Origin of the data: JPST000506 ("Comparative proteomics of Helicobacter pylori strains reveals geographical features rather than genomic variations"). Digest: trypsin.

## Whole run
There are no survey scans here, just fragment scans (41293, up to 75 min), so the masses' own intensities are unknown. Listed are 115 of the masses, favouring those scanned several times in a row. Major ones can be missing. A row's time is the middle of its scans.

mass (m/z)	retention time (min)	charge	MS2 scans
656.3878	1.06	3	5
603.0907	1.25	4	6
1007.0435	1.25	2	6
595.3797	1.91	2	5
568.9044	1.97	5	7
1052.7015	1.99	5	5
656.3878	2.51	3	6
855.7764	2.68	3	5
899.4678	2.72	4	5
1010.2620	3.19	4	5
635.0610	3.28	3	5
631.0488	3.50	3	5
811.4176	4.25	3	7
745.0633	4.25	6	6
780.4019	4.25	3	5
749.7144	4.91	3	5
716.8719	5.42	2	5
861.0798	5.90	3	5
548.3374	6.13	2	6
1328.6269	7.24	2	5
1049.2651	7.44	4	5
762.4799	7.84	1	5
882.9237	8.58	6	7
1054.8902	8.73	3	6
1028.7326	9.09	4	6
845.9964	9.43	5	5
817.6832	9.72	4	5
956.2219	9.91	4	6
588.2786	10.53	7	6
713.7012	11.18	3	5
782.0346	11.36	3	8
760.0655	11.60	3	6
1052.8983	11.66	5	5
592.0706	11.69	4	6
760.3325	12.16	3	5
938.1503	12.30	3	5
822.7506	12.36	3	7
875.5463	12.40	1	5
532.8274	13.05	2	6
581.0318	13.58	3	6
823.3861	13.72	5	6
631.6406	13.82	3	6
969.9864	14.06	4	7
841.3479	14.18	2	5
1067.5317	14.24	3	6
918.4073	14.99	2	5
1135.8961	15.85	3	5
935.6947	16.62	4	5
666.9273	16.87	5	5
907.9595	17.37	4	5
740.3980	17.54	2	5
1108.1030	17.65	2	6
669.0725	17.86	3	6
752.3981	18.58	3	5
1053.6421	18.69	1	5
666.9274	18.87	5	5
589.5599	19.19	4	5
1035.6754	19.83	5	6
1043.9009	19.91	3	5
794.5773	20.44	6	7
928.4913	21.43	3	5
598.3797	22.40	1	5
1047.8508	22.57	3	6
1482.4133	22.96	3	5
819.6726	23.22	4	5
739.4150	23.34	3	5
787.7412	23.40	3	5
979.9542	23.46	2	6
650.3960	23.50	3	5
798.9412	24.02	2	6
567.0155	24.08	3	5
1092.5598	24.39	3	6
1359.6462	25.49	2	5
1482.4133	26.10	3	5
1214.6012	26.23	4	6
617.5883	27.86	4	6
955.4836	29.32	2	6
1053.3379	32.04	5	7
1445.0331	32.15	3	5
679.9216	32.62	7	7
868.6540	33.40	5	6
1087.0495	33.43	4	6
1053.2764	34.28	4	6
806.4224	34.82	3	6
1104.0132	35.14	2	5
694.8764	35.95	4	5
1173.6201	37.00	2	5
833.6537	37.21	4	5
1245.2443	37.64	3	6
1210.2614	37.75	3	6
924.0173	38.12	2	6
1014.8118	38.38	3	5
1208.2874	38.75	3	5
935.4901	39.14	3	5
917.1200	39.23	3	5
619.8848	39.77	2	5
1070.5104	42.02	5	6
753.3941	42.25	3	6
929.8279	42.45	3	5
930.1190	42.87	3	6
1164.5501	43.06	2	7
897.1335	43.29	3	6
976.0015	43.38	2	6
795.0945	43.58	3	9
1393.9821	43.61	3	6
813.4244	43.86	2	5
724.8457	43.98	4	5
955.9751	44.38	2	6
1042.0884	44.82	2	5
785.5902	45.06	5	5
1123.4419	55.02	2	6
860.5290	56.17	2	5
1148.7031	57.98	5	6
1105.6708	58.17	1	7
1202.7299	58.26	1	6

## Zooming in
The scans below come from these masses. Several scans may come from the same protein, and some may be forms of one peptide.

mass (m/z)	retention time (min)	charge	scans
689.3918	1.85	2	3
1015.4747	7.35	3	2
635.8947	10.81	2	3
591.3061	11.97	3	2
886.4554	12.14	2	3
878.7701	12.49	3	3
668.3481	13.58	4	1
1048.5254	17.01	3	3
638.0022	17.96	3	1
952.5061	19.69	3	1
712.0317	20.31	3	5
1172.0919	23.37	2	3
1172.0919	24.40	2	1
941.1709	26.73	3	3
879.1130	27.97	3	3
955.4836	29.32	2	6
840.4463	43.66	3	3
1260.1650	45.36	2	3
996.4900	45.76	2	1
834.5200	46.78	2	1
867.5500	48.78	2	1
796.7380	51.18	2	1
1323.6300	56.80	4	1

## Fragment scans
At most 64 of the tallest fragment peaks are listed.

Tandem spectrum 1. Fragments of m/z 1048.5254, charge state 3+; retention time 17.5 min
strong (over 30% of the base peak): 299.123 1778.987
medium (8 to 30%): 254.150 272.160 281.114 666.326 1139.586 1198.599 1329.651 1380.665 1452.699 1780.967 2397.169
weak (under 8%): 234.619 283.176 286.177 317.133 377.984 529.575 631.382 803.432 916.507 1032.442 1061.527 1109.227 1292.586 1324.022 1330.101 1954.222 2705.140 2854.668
Ion assignments:
- y5, 666.326
- y8 +NHD, 1032.442
- y12, 1452.699
- y22++, 1198.599
- y24++ +DF, 1329.651
- b3 +VAT, 272.160
- b3-H2O, 254.150
Possible identities:
  VATLTDFGAFLNLGGVDGLLHNHDAFWDK (60%)

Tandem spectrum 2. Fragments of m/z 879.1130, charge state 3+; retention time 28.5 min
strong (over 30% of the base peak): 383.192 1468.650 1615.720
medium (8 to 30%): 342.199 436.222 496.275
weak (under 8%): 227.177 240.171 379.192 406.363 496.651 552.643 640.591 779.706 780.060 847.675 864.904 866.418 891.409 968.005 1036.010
Ion assignments:
- y7, 891.409
- y12, 1468.650
- y13 +F, 1615.720
- y14++ +I, 864.904
- b4-NH3, 379.192
- b5-NH3, 436.222
- int LI, 227.177
- int LDL, 342.199
- int PGLD, 383.192
- int PGLDL, 496.275
Possible identities:
  QGLPGLDLIIFPEYSTHGIMYDR (60%)

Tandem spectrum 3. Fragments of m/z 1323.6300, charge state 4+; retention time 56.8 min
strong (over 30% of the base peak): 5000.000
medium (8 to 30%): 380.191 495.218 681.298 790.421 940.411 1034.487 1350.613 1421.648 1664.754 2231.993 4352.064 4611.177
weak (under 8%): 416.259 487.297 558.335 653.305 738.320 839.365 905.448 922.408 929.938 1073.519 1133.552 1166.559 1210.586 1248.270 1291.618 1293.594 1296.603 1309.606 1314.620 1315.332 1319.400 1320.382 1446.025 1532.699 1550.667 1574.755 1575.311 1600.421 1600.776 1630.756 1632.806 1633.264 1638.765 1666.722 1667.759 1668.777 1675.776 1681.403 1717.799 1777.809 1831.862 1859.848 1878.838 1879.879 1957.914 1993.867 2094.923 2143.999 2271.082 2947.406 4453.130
Ion assignments: no ion series assigned
Possible identities: unknown

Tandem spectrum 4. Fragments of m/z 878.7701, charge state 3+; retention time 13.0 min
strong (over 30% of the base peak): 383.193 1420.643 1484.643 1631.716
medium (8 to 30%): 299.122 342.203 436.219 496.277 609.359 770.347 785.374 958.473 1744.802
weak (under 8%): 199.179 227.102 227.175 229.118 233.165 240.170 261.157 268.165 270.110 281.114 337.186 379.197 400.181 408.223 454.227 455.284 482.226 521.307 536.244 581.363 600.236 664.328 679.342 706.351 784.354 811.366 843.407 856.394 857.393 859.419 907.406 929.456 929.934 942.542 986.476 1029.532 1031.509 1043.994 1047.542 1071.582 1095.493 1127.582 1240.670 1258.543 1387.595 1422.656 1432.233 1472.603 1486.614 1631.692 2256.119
Ion assignments:
- y3++ +YDR, 227.102
- y4 +M[Oxidation], 600.236
- y6 +GI, 770.347
- y7 +H, 907.406
- y9 +ST, 1095.493
- y10 +Y, 1258.543
- y11 +E, 1387.595
- y12 +P, 1484.643
- y13 +F, 1631.716
- y14 +I, 1744.802
- y15++ +I, 929.456
- y19, 2256.119
- b4, 379.197
- b5 +G, 436.219
- b7 +LD, 664.328
- y4-CH4SO, 536.244
- y6-CH4SO, 706.351
- y7-CH4SO, 843.407
- y12-CH4SO, 1420.643
- a5, 408.223
- int LI-CO, 199.179
- int LI, 227.175
- int LD, 229.118
- int IF-CO, 233.165
- int IF, 261.157
- int GLP, 268.165
- int LDL, 342.203
- int PGLD, 383.193
- int LDLI, 455.284
- int PGLDL, 496.277
- int PGLDLI, 609.359
Possible identities:
  [Gln->pyro-Glu]-QGLPGLDLIIFPEYSTHGIM[Oxidation]YDR (99%)

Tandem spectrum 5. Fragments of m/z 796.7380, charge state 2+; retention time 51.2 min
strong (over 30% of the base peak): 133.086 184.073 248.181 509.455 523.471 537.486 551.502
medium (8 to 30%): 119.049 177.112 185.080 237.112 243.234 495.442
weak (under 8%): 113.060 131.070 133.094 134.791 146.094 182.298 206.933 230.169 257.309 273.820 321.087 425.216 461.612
Ion assignments: no ion series assigned
Possible identities: unassigned

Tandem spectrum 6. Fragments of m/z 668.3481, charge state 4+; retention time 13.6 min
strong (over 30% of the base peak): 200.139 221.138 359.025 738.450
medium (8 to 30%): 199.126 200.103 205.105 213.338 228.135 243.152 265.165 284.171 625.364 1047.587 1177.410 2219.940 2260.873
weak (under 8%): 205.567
Ion assignments:
- y2 +HK, 284.171
- y5 +IID, 625.364
- y6 +I, 738.450
- b2 +AQ, 200.103
Possible identities:
  AQDNTAHDFIFFVAQNLIIIDHK (60%)

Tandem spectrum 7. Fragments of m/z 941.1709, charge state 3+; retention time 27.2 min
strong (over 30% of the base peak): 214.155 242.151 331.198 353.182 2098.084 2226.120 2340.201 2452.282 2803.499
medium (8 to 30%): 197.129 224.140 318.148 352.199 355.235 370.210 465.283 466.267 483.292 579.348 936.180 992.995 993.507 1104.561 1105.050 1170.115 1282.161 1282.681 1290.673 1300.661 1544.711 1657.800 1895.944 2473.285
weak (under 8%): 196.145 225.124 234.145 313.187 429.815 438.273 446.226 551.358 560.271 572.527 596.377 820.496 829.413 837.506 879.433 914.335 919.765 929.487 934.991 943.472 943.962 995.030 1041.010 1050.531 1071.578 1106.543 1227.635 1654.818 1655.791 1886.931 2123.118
Ion assignments:
- y2 +SK, 234.145
- y3 +P, 331.198
- y4 +D, 446.226
- y5 +N, 560.271
- y9, 1071.578
- y11 +ND, 1300.661
- y13 +ED, 1544.711
- y14 +L, 1657.800
- y14++, 829.413
- y16++ +EV, 943.472
- y17++ +V, 992.995
- y18 +L, 2098.084
- y19 +Q, 2226.120
- y20++ +I, 1170.115
- y21 +L, 2452.282
- y22++ +Q, 1290.673
- b2 +QL, 242.151
- b3 +Q, 370.210
- b4 +L, 483.292
- b5 +I, 596.377
- b7 +QL, 837.506
- y3-H2O, 313.187
- y18-NH3++, 1041.010
- y19-H2O++, 1104.561
- y19-NH3++, 1105.050
- y22-NH3++, 1282.161
- b2-H2O, 224.140
- b2-NH3, 225.124
- b3-H2O, 352.199
- b3-NH3, 353.182
- b4-H2O, 465.283
- b4-NH3, 466.267
- b5-NH3, 579.348
- b7-NH3, 820.496
- b21-H2O, 2473.285
- a2, 214.155
- int LQL, 355.235
- y16++ iso1, 943.962
- y17++ iso1, 993.507
- y22-NH3++ iso1, 1282.681
Possible identities:
  QLQLIQLVEVLEDNDERLINDPSK (99%)

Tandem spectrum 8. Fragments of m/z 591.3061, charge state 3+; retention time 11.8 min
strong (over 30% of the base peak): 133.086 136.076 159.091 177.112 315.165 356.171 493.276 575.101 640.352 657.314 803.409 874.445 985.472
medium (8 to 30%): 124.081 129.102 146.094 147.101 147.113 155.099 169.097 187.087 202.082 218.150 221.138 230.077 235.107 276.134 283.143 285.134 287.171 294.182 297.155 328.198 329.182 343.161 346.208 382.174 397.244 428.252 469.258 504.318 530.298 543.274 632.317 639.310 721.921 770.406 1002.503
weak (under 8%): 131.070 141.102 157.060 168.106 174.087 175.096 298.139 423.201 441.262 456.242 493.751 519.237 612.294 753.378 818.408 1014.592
Ion assignments:
- y1 +K, 147.113
- y2 +A, 218.150
- y3 +Q, 346.208
- y4 +F, 493.276
- y6 +YF, 803.409
- y7 +A, 874.445
- y8 +Q, 1002.503
- b2 +NS, 202.082
- b3 +L, 315.165
- b4 +I, 428.252
- b5 +D, 543.274
- b6 +N, 657.314
- b7 +I, 770.406
- y1-H2O, 129.102
- y3-H2O, 328.198
- y3-NH3, 329.182
- y8-NH3, 985.472
- b3-H2O, 297.155
- b3-NH3, 298.139
- b6-H2O, 639.310
- b7-NH3, 753.378
- a2, 174.087
- a3, 287.171
- int DN, 230.077
- int AY, 235.107
- int FQ, 276.134
- int IDN, 343.161
- int AYF, 382.174
- int FFQ, 423.201
- int LIDN, 456.242
- imm. Y, 136.076
Possible identities:
  NSLIDNIQAYFFQAK (50%)
  NSLLDNIQAYFFQAK (50%)
Leucine and isoleucine cannot be told apart here.

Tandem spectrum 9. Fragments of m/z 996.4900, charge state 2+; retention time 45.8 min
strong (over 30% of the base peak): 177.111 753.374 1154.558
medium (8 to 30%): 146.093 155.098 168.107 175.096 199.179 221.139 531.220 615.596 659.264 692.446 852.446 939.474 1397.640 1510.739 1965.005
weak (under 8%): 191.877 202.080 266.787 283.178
Ion assignments: no ion series assigned
Possible identities: unassigned

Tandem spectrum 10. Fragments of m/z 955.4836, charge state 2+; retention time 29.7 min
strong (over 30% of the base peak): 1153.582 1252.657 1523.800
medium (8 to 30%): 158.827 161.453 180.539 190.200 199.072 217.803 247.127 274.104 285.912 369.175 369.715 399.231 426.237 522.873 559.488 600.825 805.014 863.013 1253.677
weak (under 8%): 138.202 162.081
Ion assignments:
- y10, 1153.582
- y11 +V, 1252.657
- y14 +DGV, 1523.800
- b3 +ESG, 274.104
- b2-H2O, 199.072
- b4-H2O, 369.175
- y11 iso1, 1253.677
Possible identities:
  ESGIDGVVC[Carbamidomethyl]SVFESLAIK (60%)

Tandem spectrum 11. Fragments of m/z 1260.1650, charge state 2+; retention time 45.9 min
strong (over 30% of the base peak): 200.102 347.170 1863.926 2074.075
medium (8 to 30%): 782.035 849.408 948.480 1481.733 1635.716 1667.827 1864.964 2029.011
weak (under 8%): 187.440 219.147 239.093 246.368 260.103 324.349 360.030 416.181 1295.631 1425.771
Ion assignments:
- y8, 849.408
- y9 +V, 948.480
- y12 +EFA, 1295.631
- y14 +SV, 1481.733
- y16 +SV, 1667.827
- y18 +PV, 1863.926
- y20 +PL, 2074.075
- b2 +AQ, 200.102
- b3 +F, 347.170
Possible identities:
  AQFVPLPVSVSVEFAVAATDC[Carbamidomethyl]IAK (90%)

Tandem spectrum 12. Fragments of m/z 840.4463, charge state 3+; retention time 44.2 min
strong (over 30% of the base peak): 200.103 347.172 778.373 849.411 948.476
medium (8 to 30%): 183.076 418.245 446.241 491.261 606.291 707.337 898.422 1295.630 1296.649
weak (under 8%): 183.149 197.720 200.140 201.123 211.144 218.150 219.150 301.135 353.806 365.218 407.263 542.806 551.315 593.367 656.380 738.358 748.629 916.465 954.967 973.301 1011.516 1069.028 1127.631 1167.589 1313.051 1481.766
Same neutral mass as scan 11, in a different charge state, but 2 min earlier. Recurring here: scan 11's b2, b3, y8, y9 and y12.
Ion assignments:
- y2 +AK, 218.150
- y4 +C[Carbamidomethyl]I, 491.261
- y5 +D, 606.291
- y6 +T, 707.337
- y7 +A, 778.373
- y8 +A, 849.411
- y9 +V, 948.476
- y12 +EFA, 1295.630
- b2 +AQ, 200.103
- b3 +F, 347.172
- b4 +V, 446.241
- b6 +PL, 656.380
- y2-H2O, 200.140
- y2-NH3, 201.123
- b2-NH3, 183.076
- a4, 418.245
- int PL-CO, 183.149
- int PL, 211.144
- int VPLP, 407.263
- int PLPVSV, 593.367
- y12 iso1, 1296.649
Possible identities:
  AQFVPLPVSVSVEFAVAATDC[Carbamidomethyl]IAK (99%)

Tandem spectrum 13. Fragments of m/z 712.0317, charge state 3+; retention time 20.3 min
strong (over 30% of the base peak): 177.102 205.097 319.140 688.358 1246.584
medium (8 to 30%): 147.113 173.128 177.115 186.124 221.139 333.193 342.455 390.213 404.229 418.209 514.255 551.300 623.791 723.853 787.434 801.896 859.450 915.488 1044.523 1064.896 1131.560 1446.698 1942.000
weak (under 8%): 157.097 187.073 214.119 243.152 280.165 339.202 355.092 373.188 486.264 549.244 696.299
Ion assignments: no ion series assigned
Possible identities: none found

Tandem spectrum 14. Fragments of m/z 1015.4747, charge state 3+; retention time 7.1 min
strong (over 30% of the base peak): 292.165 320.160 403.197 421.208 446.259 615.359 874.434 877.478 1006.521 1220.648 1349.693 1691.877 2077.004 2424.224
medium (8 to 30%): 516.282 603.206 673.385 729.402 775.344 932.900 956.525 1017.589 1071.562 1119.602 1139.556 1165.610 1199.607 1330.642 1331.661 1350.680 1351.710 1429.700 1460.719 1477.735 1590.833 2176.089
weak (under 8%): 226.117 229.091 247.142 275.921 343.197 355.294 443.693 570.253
Ion assignments: no ion series assigned
Possible identities: no confident match

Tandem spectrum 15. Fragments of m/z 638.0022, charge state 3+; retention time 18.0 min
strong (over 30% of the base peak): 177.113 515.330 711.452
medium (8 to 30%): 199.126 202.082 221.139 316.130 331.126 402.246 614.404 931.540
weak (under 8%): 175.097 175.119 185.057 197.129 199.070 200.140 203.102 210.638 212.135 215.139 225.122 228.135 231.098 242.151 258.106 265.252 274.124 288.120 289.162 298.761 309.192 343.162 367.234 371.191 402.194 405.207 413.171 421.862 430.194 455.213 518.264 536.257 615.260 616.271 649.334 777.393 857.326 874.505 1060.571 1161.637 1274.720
Ion assignments:
- y4, 405.207
- y4++, 203.102
- y5 +M, 536.257
- y6 +L, 649.334
- y7 +Q, 777.393
- y9-H2O++, 518.264
- b2-H2O, 225.122
- a2, 215.139
Possible identities:
  ELGIAFIDYLQLMSGNK (90%)
Apparently also in the isolation window: SNEVWEC[Carbamidomethyl]LQEITEGYPVLLNR/4 at m/z 638.06, with y1 175.119, b2 202.082, y2 289.162, b3 331.126, y3 402.246, b4 430.194, y4 515.330, y5 614.404, b5 616.271, y6 711.452, y7 874.505, y8 931.540, y9 1060.571, y10 1161.637, y11 1274.720

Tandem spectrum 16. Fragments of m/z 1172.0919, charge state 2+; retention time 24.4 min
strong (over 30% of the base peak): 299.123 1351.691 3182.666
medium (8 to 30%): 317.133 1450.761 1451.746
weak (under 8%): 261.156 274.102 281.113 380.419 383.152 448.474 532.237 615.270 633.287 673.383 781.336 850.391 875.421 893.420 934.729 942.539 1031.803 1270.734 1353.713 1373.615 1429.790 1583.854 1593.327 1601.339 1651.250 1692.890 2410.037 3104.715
Ion assignments:
- y11, 1351.691
- y12 +V, 1450.761
- y14 +EI, 1692.890
- b3 +ESG, 274.102
- b8, 893.420
- b5-H2O, 532.237
- b6-H2O, 633.287
- b8-H2O, 875.421
- y12 iso1, 1451.746
Possible identities:
  ESGIYTEIVPFFESIENIQK (60%)

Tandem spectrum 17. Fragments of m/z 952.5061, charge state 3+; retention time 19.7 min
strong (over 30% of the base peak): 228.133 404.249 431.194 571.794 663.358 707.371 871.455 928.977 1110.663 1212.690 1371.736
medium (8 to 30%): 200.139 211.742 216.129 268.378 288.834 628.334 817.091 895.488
Ion assignments:
- y4, 404.249
- y10, 1110.663
- y12 +C[Carbamidomethyl]T, 1371.736
- b2 +[Carbamidomethyl]-LG, 228.133
- b10++, 571.794
- b11++ +I, 628.334
- b13++ +SA, 707.371
- a2, 200.139
- int PAFD, 431.194
Possible identities:
  [Carbamidomethyl]-LGIENKPAFDISAAC[Carbamidomethyl]TGFIYLLSVAK (30%)

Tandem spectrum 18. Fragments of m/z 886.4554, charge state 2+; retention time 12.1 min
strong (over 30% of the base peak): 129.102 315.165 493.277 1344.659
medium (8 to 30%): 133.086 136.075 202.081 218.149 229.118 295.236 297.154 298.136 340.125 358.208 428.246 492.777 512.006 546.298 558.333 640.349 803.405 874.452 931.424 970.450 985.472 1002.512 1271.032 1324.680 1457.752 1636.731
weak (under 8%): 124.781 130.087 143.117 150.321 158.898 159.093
Ion assignments:
- y2 +AK, 218.149
- y4 +FQ, 493.277
- y5 +F, 640.349
- y6 +Y, 803.405
- y7 +A, 874.452
- y8 +Q, 1002.512
- y11 +DNI, 1344.659
- y12 +I, 1457.752
- b2 +NS, 202.081
- b3 +L, 315.165
- b4 +I, 428.246
- y1-H2O, 129.102
- y1-NH3, 130.087
- y8-NH3, 985.472
- b3-H2O, 297.154
- b3-NH3, 298.136
- int ID, 229.118
- imm. Y, 136.075
Possible identities:
  NSLIDNIQAYFFQAK (50%)
  NSLLDNIQAYFFQAK (50%)
Leucine and isoleucine cannot be told apart here.

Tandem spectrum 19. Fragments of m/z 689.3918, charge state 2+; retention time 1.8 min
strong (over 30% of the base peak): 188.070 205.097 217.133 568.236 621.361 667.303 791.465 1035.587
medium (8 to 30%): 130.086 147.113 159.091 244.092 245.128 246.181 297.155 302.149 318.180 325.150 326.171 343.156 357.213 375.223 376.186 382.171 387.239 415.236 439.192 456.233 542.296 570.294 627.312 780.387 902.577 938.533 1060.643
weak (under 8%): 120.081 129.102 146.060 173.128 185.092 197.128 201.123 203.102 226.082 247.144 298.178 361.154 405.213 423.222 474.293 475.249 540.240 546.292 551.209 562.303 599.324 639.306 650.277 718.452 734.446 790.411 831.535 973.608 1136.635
Ion assignments:
- y1 +K, 147.113
- y2 +V, 246.181
- y3 +E, 375.223
- y4 +V, 474.293
- y5 +F, 621.361
- y6 +I, 734.446
- y7 +G, 791.465
- y8 +F, 938.533
- y9 +P, 1035.587
- y10 +T, 1136.635
- y1-H2O, 129.102
- y1-NH3, 130.086
- y3-H2O, 357.213
- b3-NH3, 326.171
- b4-NH3, 423.222
- b5-NH3, 570.294
- b6-NH3, 627.312
- int PFG, 302.149
- int FGI, 318.180
- int FVE, 376.186
- int PFGI, 415.236
- int FVEV, 475.249
- int PFGIF, 562.303
- imm. F, 120.081
Possible identities:
  QITPFGIFVEVK (99%)

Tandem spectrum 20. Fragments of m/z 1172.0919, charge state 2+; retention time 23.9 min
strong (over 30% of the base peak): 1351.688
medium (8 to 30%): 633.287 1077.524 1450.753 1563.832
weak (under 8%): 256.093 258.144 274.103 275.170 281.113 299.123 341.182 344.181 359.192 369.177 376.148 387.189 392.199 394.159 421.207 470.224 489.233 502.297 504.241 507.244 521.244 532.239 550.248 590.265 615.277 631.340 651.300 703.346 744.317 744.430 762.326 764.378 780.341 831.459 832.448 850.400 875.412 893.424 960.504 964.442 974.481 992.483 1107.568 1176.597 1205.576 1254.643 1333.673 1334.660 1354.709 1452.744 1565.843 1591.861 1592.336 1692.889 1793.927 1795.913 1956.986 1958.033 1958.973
Ion assignments:
- y2 +QK, 275.170
- y4 +NI, 502.297
- y5 +E, 631.340
- y6 +I, 744.430
- y7 +S, 831.459
- y8 +E, 960.504
- y9 +F, 1107.568
- y10 +F, 1254.643
- y11 +P, 1351.688
- y12 +V, 1450.753
- y13 +I, 1563.832
- y14 +E, 1692.889
- y15 +T, 1793.927
- y16 +Y, 1956.986
- b3 +ESG, 274.103
- b4 +I, 387.189
- b5 +Y, 550.248
- b6 +T, 651.300
- b7 +E, 780.341
- b8 +I, 893.424
- b9 +V, 992.483
- y2-NH3, 258.144
- y11-H2O, 1333.673
- y11-NH3, 1334.660
- b3-H2O, 256.093
- b4-H2O, 369.177
- b5-H2O, 532.239
- b6-H2O, 633.287
- b7-H2O, 762.326
- b8-H2O, 875.412
- b9-H2O, 974.481
- a4, 359.192
- int TEI, 344.181
- int YTE-H2O, 376.148
- int PFF, 392.199
- int YTE, 394.159
- int SGIY, 421.207
- int IYTE, 507.244
- int PFFE, 521.244
- y7 iso1, 832.448
Possible identities:
  ESGIYTEIVPFFESIENIQK (99%)

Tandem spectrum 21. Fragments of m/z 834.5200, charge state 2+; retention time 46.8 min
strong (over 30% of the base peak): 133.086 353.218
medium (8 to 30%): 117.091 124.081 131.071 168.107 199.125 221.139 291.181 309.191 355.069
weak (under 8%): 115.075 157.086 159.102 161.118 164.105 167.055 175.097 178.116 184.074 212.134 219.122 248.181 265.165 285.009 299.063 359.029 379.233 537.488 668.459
Ion assignments: no ion series assigned
Possible identities: unknown

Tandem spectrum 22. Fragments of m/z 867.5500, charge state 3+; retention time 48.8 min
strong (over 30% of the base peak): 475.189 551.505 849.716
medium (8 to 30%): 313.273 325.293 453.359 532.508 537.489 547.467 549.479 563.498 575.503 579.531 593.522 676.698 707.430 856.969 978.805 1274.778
Ion assignments: no ion series assigned
Possible identities: no confident match

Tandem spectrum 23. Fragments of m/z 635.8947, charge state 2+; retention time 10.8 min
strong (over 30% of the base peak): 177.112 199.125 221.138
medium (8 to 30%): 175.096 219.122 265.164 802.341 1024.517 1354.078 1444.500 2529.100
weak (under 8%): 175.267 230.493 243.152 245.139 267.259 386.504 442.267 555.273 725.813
Ion assignments: no ion series assigned
Possible identities: no reliable match

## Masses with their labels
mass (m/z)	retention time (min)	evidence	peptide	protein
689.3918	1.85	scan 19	QITPFGIFVEVK	a variant or close relative of rpsA
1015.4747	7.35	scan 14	unassigned	-
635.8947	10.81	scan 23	unassigned	-
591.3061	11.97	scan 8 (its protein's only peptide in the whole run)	NSLIDNIQAYFFQAK (I or L uncertain)	Rod shape-determining protein MreC (A0A2T6VFC6) (rests on one peptide)
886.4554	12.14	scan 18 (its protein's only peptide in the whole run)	NSLIDNIQAYFFQAK (I or L uncertain)	Rod shape-determining protein MreC (A0A2T6VFC6) (rests on one peptide)
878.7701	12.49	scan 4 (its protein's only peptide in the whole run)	[Gln->pyro-Glu]-QGLPGLDLIIFPEYSTHGIM[Oxidation]YDR	amiE (rests on one peptide)
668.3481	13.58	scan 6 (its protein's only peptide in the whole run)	AQDNTAHDFIFFVAQNLIIIDHK (uncertain)	a variant or close relative of trpE, if the peptide is right (rests on one peptide)
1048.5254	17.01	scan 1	VATLTDFGAFLNLGGVDGLLHNHDAFWDK (uncertain)	rpsA, if the peptide is right
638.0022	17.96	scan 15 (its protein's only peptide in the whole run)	ELGIAFIDYLQLMSGNK	a variant or close relative of dnaB (rests on one peptide)
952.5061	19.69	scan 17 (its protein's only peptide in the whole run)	[Carbamidomethyl]-LGIENKPAFDISAAC[Carbamidomethyl]TGFIYLLSVAK (only a guess)	fabH, if the peptide is right (rests on one peptide)
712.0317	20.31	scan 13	unassigned	-
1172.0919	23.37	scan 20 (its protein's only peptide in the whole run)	ESGIYTEIVPFFESIENIQK	a variant or close relative of guaA (rests on one peptide)
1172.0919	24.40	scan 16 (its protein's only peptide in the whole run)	ESGIYTEIVPFFESIENIQK (uncertain)	a variant or close relative of guaA, if the peptide is right (rests on one peptide)
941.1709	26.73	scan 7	QLQLIQLVEVLEDNDERLINDPSK	a variant or close relative of nusA
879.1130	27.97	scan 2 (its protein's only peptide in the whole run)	QGLPGLDLIIFPEYSTHGIMYDR (uncertain)	amiE, if the peptide is right (rests on one peptide)
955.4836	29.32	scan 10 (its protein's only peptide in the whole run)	ESGIDGVVC[Carbamidomethyl]SVFESLAIK (uncertain)	pyrF, if the peptide is right (rests on one peptide)
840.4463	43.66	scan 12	AQFVPLPVSVSVEFAVAATDC[Carbamidomethyl]IAK	AHSG of Bos taurus, a contaminant
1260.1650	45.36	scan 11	AQFVPLPVSVSVEFAVAATDC[Carbamidomethyl]IAK	AHSG of Bos taurus, a contaminant
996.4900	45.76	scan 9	unassigned	-
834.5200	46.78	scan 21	unassigned	-
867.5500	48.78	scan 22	unassigned	-
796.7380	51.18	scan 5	unassigned	-
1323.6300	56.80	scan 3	unassigned	-